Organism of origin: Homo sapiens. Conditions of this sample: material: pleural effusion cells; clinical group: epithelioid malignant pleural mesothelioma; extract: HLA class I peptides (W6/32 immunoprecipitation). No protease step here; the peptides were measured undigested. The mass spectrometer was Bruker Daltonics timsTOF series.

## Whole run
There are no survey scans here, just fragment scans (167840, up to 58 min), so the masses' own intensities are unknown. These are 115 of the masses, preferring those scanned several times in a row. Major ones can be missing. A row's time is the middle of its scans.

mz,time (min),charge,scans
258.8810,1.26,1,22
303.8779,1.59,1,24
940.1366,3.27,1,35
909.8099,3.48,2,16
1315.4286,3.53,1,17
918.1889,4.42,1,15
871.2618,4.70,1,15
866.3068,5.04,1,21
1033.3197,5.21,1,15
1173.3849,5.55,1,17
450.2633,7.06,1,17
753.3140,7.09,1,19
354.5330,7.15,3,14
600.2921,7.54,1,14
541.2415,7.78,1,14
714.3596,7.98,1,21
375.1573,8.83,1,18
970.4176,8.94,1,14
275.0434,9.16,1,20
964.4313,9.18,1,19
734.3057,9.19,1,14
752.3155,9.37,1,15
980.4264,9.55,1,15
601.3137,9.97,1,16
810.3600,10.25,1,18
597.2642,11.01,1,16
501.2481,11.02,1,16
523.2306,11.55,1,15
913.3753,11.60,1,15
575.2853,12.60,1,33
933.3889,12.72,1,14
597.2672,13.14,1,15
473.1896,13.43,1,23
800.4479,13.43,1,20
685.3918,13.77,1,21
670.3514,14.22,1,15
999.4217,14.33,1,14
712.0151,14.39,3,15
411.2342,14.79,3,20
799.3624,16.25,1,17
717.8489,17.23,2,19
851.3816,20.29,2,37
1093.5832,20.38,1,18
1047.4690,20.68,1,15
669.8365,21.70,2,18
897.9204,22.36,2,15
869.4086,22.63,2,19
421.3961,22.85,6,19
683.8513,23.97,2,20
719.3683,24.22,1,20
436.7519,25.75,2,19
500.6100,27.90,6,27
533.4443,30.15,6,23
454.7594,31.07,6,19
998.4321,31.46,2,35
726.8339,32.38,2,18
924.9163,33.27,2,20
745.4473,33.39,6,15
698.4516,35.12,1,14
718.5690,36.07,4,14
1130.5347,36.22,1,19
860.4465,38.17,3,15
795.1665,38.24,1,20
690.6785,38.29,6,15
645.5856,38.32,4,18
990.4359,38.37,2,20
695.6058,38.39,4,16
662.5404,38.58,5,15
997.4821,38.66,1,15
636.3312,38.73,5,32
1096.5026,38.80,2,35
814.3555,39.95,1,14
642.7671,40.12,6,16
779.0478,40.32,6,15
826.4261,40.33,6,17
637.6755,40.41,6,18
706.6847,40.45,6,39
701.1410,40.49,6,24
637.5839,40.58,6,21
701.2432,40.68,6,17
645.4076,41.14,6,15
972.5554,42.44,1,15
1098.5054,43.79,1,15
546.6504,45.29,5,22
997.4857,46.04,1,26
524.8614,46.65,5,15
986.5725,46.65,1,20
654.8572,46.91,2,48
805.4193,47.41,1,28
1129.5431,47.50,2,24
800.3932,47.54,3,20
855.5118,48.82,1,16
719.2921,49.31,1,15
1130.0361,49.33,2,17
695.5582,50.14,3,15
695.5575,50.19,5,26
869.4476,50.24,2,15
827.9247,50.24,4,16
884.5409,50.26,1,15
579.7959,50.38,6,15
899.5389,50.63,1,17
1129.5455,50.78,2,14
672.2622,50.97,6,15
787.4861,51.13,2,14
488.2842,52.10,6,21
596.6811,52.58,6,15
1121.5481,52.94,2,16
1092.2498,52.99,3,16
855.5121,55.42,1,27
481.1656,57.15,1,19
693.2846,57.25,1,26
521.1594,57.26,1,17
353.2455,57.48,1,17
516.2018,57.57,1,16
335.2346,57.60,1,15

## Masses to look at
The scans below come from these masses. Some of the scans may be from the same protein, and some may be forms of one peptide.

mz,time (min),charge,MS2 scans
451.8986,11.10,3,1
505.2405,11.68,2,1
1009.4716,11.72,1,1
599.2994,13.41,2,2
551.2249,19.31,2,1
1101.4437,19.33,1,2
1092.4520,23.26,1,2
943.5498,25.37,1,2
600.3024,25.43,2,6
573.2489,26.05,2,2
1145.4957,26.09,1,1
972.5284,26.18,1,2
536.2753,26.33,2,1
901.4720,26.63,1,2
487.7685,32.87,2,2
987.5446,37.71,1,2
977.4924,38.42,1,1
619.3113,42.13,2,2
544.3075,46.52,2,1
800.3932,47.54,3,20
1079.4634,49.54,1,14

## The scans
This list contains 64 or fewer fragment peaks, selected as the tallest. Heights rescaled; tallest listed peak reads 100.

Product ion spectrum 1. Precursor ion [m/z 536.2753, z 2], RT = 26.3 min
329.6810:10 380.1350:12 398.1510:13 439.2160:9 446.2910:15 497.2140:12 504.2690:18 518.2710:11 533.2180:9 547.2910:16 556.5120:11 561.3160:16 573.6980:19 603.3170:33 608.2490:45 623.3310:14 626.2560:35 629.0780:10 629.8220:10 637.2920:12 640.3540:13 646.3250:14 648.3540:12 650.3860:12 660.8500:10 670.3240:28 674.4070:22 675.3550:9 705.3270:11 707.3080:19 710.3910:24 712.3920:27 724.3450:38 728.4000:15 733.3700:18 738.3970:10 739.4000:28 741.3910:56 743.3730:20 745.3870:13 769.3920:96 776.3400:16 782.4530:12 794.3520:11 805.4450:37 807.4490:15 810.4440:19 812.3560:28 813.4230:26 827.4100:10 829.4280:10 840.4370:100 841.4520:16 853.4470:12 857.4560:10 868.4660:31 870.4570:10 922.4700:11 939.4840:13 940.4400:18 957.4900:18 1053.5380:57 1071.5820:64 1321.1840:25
Leading candidate: EHMLDVSKL
Estimated confidence: high, 99%
Source protein: Complement C2 (C2, P06681)
Peak labels:
380.14: b3-18
398.15: b3
446.29: y4
497.21: internal HMLD
561.32: y5
608.25: b5-18
626.26: b5
674.41: y6
707.31: b6-18
794.35: b7-18
805.45: y7
812.36: b7
922.47: b8-18
940.44: b8

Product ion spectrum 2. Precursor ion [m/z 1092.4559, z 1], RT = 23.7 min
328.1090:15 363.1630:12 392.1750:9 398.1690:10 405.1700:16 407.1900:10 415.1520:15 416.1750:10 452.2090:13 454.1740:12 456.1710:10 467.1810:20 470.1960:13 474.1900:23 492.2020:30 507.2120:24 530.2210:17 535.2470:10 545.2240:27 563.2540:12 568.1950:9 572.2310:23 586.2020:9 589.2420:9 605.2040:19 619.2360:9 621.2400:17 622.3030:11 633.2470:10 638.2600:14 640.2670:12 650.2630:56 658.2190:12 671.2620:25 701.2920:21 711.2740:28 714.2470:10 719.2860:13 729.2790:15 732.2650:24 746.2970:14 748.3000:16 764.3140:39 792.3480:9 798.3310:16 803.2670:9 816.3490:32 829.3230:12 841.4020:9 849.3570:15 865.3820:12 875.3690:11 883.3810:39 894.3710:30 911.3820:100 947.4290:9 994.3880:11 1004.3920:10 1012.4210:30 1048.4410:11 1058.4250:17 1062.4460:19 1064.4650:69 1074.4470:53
Leading candidate: FEQSASNFY
Estimated confidence: high, 99%
Source protein: Bridging integrator 2 (BIN2, Q9UBW5)
Peak labels:
405.17: b3
416.18: internal EQSA
474.19: b4-18
492.20: b4
530.22: y4
535.25: a5
545.22: b5-18
563.25: b5
633.25: b6-17
650.26: b6
671.26: y6-17
746.30: b7-18
764.31: b7
798.33: y7-18
816.35: y7
883.38: a8
894.37: b8-17
911.38: b8
1074.45: parent-18

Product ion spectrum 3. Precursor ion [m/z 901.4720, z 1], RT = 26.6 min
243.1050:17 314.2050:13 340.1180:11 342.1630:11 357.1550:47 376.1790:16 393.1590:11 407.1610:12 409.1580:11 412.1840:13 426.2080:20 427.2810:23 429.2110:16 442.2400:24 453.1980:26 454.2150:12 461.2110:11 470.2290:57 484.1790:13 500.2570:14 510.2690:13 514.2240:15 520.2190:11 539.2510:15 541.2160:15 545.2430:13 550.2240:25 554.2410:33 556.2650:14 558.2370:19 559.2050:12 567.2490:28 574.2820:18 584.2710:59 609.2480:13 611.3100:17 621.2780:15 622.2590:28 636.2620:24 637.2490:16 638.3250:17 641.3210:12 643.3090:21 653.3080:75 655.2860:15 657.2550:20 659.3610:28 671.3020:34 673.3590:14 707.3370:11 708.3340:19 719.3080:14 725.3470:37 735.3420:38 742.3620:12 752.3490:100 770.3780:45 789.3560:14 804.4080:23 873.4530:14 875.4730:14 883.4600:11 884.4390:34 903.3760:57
Leading candidate: NQNLNSVL
Estimated confidence: fairly high, 95%
Source protein: Kinase D-interacting substrate of 220 kDa (KIDINS220, Q9ULH0)
Peak labels:
243.11: b2
442.24: a4
453.20: b4-17
470.23: b4
567.25: b5-17
584.27: b5
643.31: a6
659.36: y6
671.30: b6
752.35: b7-18
770.38: b7
883.46: parent-18
884.44: parent-17

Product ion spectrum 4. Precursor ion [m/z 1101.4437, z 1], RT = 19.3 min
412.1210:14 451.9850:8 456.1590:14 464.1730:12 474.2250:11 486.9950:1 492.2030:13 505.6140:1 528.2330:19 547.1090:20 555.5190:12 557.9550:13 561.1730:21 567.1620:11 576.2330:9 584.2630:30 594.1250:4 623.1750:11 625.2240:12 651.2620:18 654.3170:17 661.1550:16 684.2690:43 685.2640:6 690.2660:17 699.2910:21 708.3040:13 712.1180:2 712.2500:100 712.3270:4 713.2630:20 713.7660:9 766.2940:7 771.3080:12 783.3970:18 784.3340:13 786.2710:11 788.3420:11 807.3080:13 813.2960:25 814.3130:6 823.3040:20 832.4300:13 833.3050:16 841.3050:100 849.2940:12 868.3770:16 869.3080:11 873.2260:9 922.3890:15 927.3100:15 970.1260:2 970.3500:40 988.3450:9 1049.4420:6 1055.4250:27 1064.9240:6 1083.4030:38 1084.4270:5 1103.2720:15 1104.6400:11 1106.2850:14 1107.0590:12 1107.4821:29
Leading candidate: SEWDGHEEL
Estimated confidence: high, 99%
Source protein: Bridging integrator 2 (BIN2, Q9UBW5)
Peak labels:
584.26: y5
699.29: y6
823.30: b7-18
841.31: b7
970.35: b8
1084.43: parent-17

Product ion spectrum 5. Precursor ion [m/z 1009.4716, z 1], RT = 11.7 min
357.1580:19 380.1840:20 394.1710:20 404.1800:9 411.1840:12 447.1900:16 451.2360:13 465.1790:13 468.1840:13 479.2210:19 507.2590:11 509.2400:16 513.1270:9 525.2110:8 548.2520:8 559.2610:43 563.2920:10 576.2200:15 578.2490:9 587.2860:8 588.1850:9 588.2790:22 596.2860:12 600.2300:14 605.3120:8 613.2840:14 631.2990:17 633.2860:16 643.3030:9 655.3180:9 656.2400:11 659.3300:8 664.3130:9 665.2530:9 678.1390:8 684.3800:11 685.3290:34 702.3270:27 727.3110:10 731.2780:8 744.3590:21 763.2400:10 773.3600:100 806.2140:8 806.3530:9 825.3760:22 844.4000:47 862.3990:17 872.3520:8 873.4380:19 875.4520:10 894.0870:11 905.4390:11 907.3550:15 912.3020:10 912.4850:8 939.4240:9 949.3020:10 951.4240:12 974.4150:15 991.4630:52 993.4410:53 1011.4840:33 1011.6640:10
Leading candidate: HEIAHNAAF
Estimated confidence: high, 99%
Source protein: Sphingolipid delta(4)-desaturase DES1 (DEGS1, O15121)
Peak labels:
380.18: b3
451.24: b4
559.26: y5
588.28: b5
613.28: y6-17
702.33: b6
773.36: b7
844.40: b8
991.46: parent-18

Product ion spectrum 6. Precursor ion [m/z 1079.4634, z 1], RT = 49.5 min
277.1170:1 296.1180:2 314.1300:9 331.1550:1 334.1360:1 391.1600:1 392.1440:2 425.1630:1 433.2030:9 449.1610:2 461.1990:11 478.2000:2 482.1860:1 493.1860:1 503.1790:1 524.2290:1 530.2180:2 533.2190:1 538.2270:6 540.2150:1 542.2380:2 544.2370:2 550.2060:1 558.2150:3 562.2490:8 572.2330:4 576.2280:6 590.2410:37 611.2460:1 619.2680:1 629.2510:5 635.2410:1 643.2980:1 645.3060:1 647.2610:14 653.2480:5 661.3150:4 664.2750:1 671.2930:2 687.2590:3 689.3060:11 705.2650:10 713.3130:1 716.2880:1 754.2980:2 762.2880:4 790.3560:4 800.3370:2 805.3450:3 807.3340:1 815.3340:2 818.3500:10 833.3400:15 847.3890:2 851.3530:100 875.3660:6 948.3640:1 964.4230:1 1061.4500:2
Leading candidate: DIPTDFEGW
Estimated confidence: high, 99%
Source protein: Sphingolipid delta(4)-desaturase DES1 (DEGS1, O15121)
Peak labels:
277.12: internal FE
296.12: internal PTD-18
314.13: internal PTD
334.14: internal FEG
391.16: y3
392.14: internal DFE
449.16: internal DFEG
461.20: internal PTDF
493.19: internal TDFE
524.23: b5-18
538.23: y4
542.24: b5
590.24: internal PTDFE
635.24: y5-18
647.26: internal PTDFEG
653.25: y5
661.32: a6
671.29: b6-18
689.31: b6
754.30: y6
790.36: a7
800.34: b7-18
818.35: b7
833.34: y7-18
851.35: y7
875.37: b8
964.42: y8
1061.45: parent-18

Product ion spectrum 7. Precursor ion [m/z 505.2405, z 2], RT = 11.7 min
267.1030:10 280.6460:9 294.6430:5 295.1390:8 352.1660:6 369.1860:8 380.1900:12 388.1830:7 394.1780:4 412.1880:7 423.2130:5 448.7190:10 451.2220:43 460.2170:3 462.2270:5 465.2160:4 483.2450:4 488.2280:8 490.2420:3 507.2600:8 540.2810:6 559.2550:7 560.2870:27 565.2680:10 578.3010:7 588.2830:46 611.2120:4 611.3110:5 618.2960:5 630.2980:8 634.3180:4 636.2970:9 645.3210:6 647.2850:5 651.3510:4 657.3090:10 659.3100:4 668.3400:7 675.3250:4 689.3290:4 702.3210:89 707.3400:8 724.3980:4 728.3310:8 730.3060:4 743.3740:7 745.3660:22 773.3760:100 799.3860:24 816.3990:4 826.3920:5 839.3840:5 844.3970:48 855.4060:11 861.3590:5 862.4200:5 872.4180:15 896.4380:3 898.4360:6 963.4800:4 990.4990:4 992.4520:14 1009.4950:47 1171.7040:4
Same neutral mass as scan 5, at another charge and at about the same time. Shared peaks include scan 5's b3, b5, b6, b7, b8 and y5.
Leading candidate: HEIAHNAAF
Estimated confidence: high, 99%
Source protein: Sphingolipid delta(4)-desaturase DES1 (DEGS1, O15121)
Peak labels:
267.10: b2
294.64: b5(2+)
380.19: b3
394.18: internal AHNA
451.22: b4
559.26: y5
560.29: a5
588.28: b5
630.30: y6
702.32: b6
743.37: y7
745.37: a7
773.38: b7
816.40: a8
826.39: b8-18
844.40: b8
855.41: y8-17
872.42: y8

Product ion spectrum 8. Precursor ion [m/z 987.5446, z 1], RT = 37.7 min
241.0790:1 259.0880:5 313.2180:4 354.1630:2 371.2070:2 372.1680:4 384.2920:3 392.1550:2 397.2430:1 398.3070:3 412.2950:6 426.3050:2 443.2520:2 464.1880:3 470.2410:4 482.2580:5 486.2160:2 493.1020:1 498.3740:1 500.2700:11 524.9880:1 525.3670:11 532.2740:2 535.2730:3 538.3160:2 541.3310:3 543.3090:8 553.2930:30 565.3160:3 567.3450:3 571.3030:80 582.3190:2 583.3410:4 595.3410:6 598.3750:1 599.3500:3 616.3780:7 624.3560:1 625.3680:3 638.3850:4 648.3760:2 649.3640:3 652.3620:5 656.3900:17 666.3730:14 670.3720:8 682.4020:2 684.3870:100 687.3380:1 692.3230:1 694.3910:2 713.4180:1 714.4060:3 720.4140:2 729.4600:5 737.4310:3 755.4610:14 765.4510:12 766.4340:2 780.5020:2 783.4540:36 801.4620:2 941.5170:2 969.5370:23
Leading candidate: EELKAIVW
Estimated confidence: high, 99%
Source protein: Bridging integrator 2 (BIN2, Q9UBW5)
Peak labels:
259.09: b2
313.22: internal LKA
372.17: b3
412.30: internal KAIV
426.31: internal LKAI
482.26: b4-18
500.27: b4
543.31: a5
553.29: b5-18
571.30: b5
599.35: y5-17
616.38: y5
656.39: a6
666.37: b6-18
684.39: b6
729.46: y6
755.46: a7
765.45: b7-18
766.43: b7-17
783.45: b7
969.54: parent-18

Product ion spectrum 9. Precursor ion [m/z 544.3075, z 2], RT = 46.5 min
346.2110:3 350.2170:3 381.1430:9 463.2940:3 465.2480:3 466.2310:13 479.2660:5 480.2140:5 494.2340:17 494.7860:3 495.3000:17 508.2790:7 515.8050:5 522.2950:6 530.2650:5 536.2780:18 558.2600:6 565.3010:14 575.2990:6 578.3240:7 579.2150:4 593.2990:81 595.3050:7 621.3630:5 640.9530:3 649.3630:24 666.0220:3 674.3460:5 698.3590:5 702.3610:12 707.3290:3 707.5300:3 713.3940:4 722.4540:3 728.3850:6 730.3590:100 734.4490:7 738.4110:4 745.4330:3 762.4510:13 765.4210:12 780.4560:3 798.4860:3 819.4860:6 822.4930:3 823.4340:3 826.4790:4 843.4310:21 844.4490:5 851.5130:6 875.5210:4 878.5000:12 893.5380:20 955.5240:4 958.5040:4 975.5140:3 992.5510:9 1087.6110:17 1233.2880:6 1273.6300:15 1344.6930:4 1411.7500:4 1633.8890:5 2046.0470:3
Leading candidate: GHADIVHLLL
Estimated confidence: fairly high, 90%
Source protein: Kinase D-interacting substrate of 220 kDa (KIDINS220, Q9ULH0)
Peak labels:
350.22: internal IVH
381.14: b4
463.29: internal IVHL
465.25: internal DIVH
466.23: a5
494.23: b5
515.81: y9(2+)
565.30: a6
575.30: b6-18
593.30: b6
702.36: a7
730.36: b7
822.49: y7
843.43: b8
875.52: y8-18
893.54: y8
1087.61: parent

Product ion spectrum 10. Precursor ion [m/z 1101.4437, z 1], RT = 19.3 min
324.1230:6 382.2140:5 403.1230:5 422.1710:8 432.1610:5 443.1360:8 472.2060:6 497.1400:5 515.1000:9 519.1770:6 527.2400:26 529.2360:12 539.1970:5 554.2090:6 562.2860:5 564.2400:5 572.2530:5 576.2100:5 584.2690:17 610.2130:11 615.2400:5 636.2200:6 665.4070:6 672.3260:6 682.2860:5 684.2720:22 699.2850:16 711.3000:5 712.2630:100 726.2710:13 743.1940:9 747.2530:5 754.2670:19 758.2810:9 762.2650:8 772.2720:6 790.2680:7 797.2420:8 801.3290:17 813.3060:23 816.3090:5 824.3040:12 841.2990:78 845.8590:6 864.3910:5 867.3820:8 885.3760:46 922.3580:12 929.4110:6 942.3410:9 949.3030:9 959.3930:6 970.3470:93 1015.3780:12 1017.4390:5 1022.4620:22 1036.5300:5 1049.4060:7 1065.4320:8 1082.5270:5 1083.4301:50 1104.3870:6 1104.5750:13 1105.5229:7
Same precursor as scan 4 and at about the same time. Recurring here: scan 4's b7, b8, y5 and y6.
Leading candidate: SEWDGHEEL
Estimated confidence: high, 99%
Source protein: Bridging integrator 2 (BIN2, Q9UBW5)
Peak labels:
324.12: internal GHE
527.24: y4
584.27: y5
684.27: a6
699.29: y6
712.26: b6
813.31: a7
841.30: b7
867.38: y7-18
885.38: y7
942.34: a8
970.35: b8
1083.43: parent-18

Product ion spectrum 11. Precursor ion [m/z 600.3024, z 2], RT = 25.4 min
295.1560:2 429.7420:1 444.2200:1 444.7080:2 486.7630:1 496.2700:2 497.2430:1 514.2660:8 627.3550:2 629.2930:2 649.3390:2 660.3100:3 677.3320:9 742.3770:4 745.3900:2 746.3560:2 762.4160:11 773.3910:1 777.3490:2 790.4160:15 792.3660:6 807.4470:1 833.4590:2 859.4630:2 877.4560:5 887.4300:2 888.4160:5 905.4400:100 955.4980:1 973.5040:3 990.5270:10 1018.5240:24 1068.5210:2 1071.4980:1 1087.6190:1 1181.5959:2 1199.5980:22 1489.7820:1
Leading candidate: KRNDYLDIY
Estimated confidence: high, 99%
Source protein: Complement C2 (C2, P06681)
Peak labels:
444.22: b7-18(2+)
444.71: b7-17(2+)
497.24: b4-17
514.27: b4
649.34: a5
660.31: b5-17
677.33: b5
762.42: a6
773.39: b6-17
790.42: b6
877.46: a7
887.43: b7-18
888.42: b7-17
905.44: b7
990.53: a8
1018.52: b8
1071.50: y8
1199.60: parent

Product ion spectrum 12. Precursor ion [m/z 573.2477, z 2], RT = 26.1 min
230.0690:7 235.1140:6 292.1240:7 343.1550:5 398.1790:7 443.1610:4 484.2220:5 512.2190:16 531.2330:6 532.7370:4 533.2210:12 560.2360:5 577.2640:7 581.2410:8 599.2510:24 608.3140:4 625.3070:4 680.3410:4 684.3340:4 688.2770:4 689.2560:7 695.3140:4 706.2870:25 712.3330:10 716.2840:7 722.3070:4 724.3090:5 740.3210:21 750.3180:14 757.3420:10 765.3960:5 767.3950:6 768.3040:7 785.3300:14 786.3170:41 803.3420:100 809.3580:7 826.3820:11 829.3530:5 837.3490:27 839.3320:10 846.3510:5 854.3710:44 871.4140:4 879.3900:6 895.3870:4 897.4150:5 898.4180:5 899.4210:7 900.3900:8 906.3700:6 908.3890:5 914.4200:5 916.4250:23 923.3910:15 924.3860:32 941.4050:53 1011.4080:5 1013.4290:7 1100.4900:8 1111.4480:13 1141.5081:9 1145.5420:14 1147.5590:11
Leading candidate: DNLPHYNSW
Estimated confidence: high, 99%
Source protein: Sphingolipid delta(4)-desaturase DES1 (DEGS1, O15121)
Peak labels:
230.07: b2
235.11: internal PH
292.12: y2
343.16: b3
398.18: internal PHY
512.22: internal PHYN
560.24: b5-17
577.26: b5
599.25: internal PHYNS
688.28: y5-18
689.26: y5-17
706.29: y5
712.33: a6
722.31: b6-18
740.32: b6
785.33: y6-18
786.32: y6-17
803.34: y6
826.38: a7
837.35: b7-17
854.37: b7
898.42: y7-18
899.42: y7-17
916.43: y7
923.39: b8-18
924.39: b8-17
941.41: b8
1013.43: y8-17

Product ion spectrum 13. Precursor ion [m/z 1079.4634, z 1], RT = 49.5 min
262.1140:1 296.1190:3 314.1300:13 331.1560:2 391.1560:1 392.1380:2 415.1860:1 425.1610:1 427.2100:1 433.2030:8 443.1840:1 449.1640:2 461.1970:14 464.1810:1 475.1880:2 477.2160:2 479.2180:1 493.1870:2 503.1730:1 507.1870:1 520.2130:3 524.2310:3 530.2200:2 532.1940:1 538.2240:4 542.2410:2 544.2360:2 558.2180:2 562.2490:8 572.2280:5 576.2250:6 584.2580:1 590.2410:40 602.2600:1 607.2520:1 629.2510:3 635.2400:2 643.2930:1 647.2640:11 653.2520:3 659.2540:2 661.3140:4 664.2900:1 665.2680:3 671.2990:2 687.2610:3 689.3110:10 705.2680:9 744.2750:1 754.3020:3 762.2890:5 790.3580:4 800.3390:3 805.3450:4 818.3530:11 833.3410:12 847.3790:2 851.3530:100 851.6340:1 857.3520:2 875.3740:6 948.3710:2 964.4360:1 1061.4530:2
Same precursor as scan 6 and at about the same time. The peaks in common include scan 6's b7, b8, y3, y4, y5, y6, y7 and y8.
Leading candidate: DIPTDFEGW
Estimated confidence: high, 99%
Source protein: Sphingolipid delta(4)-desaturase DES1 (DEGS1, O15121)
Peak labels:
262.11: y2
296.12: internal PTD-18
314.13: internal PTD
391.16: y3
392.14: internal DFE
427.21: b4
449.16: internal DFEG
461.20: internal PTDF
493.19: internal TDFE
520.21: y4-18
524.23: b5-18
538.22: y4
542.24: b5
590.24: internal PTDFE
635.24: y5-18
647.26: internal PTDFEG
653.25: y5
661.31: a6
671.30: b6-18
689.31: b6
754.30: y6
790.36: a7
800.34: b7-18
818.35: b7
833.34: y7-18
847.38: a8
851.35: y7
857.35: b8-18
875.37: b8
964.44: y8
1061.45: parent-18

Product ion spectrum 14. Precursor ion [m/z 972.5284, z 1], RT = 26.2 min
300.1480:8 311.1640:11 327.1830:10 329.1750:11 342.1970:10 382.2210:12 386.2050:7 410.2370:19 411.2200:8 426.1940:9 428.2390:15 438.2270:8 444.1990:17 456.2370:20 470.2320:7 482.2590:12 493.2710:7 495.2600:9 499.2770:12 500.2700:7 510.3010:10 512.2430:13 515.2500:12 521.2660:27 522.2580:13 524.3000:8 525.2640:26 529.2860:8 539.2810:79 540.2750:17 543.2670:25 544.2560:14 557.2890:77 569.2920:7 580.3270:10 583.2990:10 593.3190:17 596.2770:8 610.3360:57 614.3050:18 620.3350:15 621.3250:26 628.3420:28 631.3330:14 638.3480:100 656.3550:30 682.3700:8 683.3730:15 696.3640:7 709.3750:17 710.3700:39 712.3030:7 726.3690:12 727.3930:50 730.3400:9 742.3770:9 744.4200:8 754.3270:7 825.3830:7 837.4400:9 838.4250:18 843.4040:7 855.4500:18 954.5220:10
Leading candidate: EVINTVAQV
Estimated confidence: high, 99%
Source protein: Sphingolipid delta(4)-desaturase DES1 (DEGS1, O15121)
Peak labels:
311.16: internal INT-18
329.18: internal INT
342.20: b3
386.21: internal NTVA
438.23: b4-18
456.24: b4
499.28: y5-18
500.27: y5-17
529.29: a5
539.28: b5-18
540.28: b5-18 M+1
557.29: b5
614.31: y6-17
631.33: y6
638.35: b6-18
656.36: b6
709.38: b7-18
710.37: b7-17
727.39: b7
744.42: y7
837.44: b8-18
838.43: b8-17
855.45: b8
954.52: parent-18

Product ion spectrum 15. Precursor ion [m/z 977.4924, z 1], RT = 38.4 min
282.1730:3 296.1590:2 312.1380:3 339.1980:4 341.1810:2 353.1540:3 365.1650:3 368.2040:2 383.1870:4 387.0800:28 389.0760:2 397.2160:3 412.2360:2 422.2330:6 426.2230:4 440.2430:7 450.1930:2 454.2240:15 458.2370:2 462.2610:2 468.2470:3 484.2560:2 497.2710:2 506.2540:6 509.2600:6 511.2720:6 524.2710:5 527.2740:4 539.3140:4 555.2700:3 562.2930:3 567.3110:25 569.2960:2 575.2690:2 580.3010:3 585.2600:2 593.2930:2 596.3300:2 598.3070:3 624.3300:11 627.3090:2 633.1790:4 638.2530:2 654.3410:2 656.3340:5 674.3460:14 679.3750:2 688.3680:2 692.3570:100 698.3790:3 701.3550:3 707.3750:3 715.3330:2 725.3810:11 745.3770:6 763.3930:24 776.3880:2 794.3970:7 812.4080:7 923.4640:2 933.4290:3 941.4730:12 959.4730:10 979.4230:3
Leading candidate: DVAPALGTSF
Estimated confidence: high, 99%
Source protein: Complement C2 (C2, P06681)
Peak labels:
339.20: internal VAPA
383.19: b4
440.24: internal PALGT
454.22: b5
506.25: y5-18
524.27: y5
527.27: internal PALGTS
539.31: a6
567.31: b6
596.33: a7
624.33: b7
674.35: y7-18
692.36: y7
707.38: b8-18
725.38: b8
745.38: y8-18
763.39: y8
794.40: b9-18
812.41: b9
959.47: parent-18

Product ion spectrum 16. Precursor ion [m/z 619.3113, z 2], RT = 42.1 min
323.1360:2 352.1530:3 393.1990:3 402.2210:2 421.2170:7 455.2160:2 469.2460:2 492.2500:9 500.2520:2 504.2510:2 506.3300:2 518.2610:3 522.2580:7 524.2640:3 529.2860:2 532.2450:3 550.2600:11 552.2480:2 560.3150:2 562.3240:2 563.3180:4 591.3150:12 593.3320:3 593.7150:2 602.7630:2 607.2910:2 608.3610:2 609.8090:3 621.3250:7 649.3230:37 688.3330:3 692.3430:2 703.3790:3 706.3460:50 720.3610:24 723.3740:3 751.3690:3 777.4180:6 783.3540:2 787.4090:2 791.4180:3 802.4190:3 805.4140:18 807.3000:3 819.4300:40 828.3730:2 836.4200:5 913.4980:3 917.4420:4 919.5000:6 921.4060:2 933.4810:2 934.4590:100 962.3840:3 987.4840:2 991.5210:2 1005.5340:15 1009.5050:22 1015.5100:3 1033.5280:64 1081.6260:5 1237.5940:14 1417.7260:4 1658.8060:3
Leading candidate: DLPSHVAVDVW
Estimated confidence: high, 99%
Source protein: Telomerase-binding protein EST1A (SMG6, Q86US8)
Peak labels:
421.22: internal PSHV
492.25: internal PSHVA
500.25: y4-18
518.26: y4
522.26: a5
532.25: b5-18
550.26: b5
591.32: internal PSHVAV
621.33: a6
649.32: b6
720.36: b7
819.43: b8
934.46: b9
1005.53: a10
1009.51: y9
1015.51: b10-18
1033.53: b10

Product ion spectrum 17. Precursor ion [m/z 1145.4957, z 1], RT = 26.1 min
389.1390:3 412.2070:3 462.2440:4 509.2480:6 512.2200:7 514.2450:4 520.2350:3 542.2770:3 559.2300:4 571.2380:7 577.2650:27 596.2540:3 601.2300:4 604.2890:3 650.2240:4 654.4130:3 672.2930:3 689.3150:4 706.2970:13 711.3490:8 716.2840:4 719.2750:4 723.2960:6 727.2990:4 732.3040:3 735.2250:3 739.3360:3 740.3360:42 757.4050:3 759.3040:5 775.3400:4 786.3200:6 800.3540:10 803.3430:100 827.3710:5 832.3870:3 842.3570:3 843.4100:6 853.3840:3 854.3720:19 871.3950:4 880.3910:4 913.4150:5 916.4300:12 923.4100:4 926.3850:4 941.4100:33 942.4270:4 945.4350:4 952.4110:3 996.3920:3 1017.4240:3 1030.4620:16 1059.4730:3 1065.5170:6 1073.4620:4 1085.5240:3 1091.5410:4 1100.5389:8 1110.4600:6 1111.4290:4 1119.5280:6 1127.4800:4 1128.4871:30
The same neutral mass as scan 12, at another charge and at about the same time. Shared peaks include scan 12's b5, b6, b7, b8, y5, y6 and y7.
Leading candidate: DNLPHYNSW
Estimated confidence: high, 99%
Source protein: Sphingolipid delta(4)-desaturase DES1 (DEGS1, O15121)
Peak labels:
462.24: internal NLPH
512.22: internal PHYN
577.27: b5
706.30: y5
723.30: b6-17
740.34: b6
786.32: y6-17
803.34: y6
854.37: b7
913.42: a8
916.43: y7
923.41: b8-18
941.41: b8
942.43: b8 M+1
1030.46: y8
1127.48: parent-18
1128.49: parent-17

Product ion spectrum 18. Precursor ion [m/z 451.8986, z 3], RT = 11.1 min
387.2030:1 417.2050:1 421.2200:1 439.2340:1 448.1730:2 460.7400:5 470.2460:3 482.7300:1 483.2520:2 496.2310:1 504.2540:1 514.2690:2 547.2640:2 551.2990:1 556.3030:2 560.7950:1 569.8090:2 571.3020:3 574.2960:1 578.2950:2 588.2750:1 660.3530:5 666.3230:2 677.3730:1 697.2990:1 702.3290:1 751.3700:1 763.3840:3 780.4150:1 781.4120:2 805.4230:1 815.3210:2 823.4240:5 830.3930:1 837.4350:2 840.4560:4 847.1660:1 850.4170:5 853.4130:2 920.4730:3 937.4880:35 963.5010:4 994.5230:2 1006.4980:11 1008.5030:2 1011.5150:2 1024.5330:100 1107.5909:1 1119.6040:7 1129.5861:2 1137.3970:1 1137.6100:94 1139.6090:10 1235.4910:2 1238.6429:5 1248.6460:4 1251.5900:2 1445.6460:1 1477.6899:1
Leading candidate: DTISPYSRMKR
Estimated confidence: high, 99%
Source protein: Sphingolipid delta(4)-desaturase DES1 (DEGS1, O15121)
Peak labels:
417.21: b4
460.74: b8(2+)
496.23: b5-18
504.25: y8-17(2+)
514.27: b5
560.80: y9-17(2+)
660.35: y5-17
677.37: y5
763.38: internal PYSRMK
823.42: y6-17
840.46: y6
920.47: b8
937.49: y7
1006.50: y8-18
1024.53: y8
1119.60: y9-18
1137.61: y9
1238.64: y10

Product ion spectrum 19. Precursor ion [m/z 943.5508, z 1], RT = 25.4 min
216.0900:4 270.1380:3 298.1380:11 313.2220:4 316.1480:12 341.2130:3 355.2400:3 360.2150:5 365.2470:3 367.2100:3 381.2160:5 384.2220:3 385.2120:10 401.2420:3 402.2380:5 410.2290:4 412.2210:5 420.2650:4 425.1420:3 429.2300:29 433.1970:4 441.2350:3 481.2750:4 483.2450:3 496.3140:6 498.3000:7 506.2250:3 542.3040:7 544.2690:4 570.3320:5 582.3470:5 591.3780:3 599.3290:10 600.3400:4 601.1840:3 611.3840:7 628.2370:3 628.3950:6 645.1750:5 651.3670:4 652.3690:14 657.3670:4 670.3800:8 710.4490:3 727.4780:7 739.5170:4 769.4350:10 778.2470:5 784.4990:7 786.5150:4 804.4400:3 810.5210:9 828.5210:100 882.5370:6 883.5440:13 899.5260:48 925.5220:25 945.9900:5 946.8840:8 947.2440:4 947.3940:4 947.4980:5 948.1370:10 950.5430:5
Leading candidate: DTVLIGAVR
Estimated confidence: high, 99%
Source protein: Kinase D-interacting substrate of 220 kDa (KIDINS220, Q9ULH0)
Peak labels:
316.15: b3
341.21: internal IGAV
385.21: y4-17
402.24: y4
429.23: b4
498.30: y5-17
542.30: b5
599.33: b6
600.34: b6 M+1
611.38: y6-17
628.40: y6
652.37: b7-18
670.38: b7
710.45: y7-17
727.48: y7
769.44: b8
810.52: y8-18
828.52: y8
925.52: parent-18

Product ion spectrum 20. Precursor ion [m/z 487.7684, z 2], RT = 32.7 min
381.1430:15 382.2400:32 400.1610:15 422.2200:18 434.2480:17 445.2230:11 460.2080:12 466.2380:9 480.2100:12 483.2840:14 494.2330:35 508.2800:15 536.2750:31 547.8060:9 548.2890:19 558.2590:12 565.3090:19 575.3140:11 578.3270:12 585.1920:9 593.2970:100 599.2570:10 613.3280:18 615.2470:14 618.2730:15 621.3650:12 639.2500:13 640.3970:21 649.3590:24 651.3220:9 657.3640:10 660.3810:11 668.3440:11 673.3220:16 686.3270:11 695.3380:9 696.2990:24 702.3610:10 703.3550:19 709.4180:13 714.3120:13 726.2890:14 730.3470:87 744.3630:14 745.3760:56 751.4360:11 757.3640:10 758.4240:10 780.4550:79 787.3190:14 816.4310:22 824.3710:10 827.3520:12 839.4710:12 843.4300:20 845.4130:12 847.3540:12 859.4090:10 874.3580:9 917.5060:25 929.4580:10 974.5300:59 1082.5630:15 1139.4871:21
Compared with scan 9, this peptide measures about 113.08 Da lighter. Recurring here: that scan's b4, b5, b6, b7 and b8. Moved by the same mass: that scan's y7 to 709.42 (y6 here), y8 to 780.46 (y7 here).
Leading candidate: GHADIVHLL
Estimated confidence: high, 99%
Source protein: Kinase D-interacting substrate of 220 kDa (KIDINS220, Q9ULH0)
Peak labels:
381.14: b4
382.24: y3
422.22: b8(2+)
466.24: a5
494.23: b5
565.31: a6
593.30: b6
702.36: a7
709.42: y6
730.35: b7
780.46: y7
843.43: b8
917.51: y8
974.53: parent

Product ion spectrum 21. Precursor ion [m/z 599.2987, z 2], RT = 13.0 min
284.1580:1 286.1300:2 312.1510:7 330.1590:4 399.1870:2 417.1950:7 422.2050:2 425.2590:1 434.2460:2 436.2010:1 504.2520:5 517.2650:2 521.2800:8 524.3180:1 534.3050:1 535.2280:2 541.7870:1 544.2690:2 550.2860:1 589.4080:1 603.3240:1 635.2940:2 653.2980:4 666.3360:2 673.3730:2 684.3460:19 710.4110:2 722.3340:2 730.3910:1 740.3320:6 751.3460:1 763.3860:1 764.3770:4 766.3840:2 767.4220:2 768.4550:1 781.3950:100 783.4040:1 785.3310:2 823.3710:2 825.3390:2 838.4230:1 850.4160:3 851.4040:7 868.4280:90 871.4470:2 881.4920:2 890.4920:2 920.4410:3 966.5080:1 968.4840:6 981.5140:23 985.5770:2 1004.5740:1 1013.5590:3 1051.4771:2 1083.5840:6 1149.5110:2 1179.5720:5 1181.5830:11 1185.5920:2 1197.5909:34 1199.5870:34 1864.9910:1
Against scan 18, the neutral mass is about 156.09 Da lighter. The peaks in common include scan 18's b4. Shifted by that mass: that scan's y5 to 521.28 (y4 here), y7 to 781.40 (y6 here), y8 to 868.43 (y7 here), y9 to 981.51 (y8 here).
Leading candidate: DTISPYSRMK
Estimated confidence: high, 99%
Source protein: Sphingolipid delta(4)-desaturase DES1 (DEGS1, O15121)
Peak labels:
312.15: b3-18
330.16: b3
399.19: b4-18
417.20: b4
434.25: y3
504.25: y4-17
521.28: y4
541.79: y9(2+)
635.29: internal PYSRM
666.34: y5-18
684.35: y5
763.39: y6-18
764.38: y6-17
781.40: y6
850.42: y7-18
851.40: y7-17
868.43: y7
920.44: b8
981.51: y8
1051.48: b9
1197.59: parent

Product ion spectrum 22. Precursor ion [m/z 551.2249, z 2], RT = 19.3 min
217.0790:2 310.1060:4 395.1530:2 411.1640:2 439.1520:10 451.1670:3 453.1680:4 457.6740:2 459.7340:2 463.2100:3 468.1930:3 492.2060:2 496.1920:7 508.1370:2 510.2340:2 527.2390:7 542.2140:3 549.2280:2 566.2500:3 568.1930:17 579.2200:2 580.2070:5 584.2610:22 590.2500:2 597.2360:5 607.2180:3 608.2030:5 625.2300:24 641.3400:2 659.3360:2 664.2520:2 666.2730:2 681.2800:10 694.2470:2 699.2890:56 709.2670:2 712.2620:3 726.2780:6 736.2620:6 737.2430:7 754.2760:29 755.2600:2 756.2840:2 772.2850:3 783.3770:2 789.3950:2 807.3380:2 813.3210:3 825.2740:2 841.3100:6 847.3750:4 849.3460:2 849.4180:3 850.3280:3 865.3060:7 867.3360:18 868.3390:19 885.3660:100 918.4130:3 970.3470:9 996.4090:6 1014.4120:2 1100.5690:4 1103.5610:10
The same neutral mass as scan 4, in a different charge state and at about the same time. The peaks in common include that scan's b7, b8, y5 and y6.
Leading candidate: SEWDGHEEL
Estimated confidence: high, 99%
Source protein: Bridging integrator 2 (BIN2, Q9UBW5)
Peak labels:
217.08: b2
439.15: internal DGHE
453.17: internal GHEE
496.19: internal WDGH
527.24: y4
542.21: parent-18(2+)
566.25: y5-18
584.26: y5
681.28: y6-18
694.25: b6-18
699.29: y6
712.26: b6
841.31: b7
885.37: y7
970.35: b8
996.41: y8-18
1014.41: y8

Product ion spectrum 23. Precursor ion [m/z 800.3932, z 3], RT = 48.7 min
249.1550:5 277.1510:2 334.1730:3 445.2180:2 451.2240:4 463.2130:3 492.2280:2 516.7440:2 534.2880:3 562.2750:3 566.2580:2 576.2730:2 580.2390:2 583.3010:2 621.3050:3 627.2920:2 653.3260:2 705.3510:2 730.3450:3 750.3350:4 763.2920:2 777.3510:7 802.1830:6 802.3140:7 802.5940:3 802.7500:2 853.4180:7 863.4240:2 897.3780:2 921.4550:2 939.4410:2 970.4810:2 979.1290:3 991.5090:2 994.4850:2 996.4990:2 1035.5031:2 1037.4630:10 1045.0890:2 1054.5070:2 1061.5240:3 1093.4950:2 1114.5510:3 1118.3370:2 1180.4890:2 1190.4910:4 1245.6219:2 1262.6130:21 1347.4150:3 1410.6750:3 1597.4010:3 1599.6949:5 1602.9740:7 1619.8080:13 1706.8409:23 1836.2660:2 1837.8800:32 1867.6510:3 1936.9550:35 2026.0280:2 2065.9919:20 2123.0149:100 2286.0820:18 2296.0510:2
Leading candidate: none found

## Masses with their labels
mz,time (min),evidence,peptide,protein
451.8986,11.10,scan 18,DTISPYSRMKR,DEGS1
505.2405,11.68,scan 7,HEIAHNAAF,DEGS1
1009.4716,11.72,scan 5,HEIAHNAAF,DEGS1
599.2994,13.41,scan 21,DTISPYSRMK,DEGS1
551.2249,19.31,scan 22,SEWDGHEEL,BIN2
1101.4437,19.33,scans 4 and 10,SEWDGHEEL,BIN2
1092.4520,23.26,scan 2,FEQSASNFY,BIN2
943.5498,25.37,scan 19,DTVLIGAVR,KIDINS220
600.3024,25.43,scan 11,KRNDYLDIY,C2
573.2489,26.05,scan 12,DNLPHYNSW,DEGS1
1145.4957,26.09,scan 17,DNLPHYNSW,DEGS1
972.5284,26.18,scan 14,EVINTVAQV,DEGS1
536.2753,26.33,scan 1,EHMLDVSKL,C2
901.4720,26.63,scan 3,NQNLNSVL,KIDINS220
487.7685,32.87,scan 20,GHADIVHLL,KIDINS220
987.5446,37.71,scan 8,EELKAIVW,BIN2
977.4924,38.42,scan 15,DVAPALGTSF,C2
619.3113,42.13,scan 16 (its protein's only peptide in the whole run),DLPSHVAVDVW,SMG6 (rests on one peptide)
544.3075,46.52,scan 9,GHADIVHLLL,KIDINS220
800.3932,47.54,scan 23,unassigned,-
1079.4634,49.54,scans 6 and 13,DIPTDFEGW,DEGS1

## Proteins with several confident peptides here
- Scans 1, 11 and 15: 3 peptides of Complement C2 (C2, P06681). These scans cover residues 215-224, 401-409 and 450-458 of its 752 residues.
- Scans 2, 4, 8, 10 and 22: 3 peptides of Bridging integrator 2 (BIN2, Q9UBW5). These scans cover residues 43-51 and 91-104 of its 565 residues.
- Scans 3, 9, 19 and 20: 4 peptides of Kinase D-interacting substrate of 220 kDa (KIDINS220, Q9ULH0). These scans cover residues 148-157, 270-278 and 816-823 of its 1771 residues.
- Scans 5, 6, 7, 12, 13, 14, 17, 18 and 21: 6 peptides of Sphingolipid delta(4)-desaturase DES1 (DEGS1, O15121). These scans cover residues 89-97, 143-151, 186-194, 285-293 and 304-314 of its 323 residues.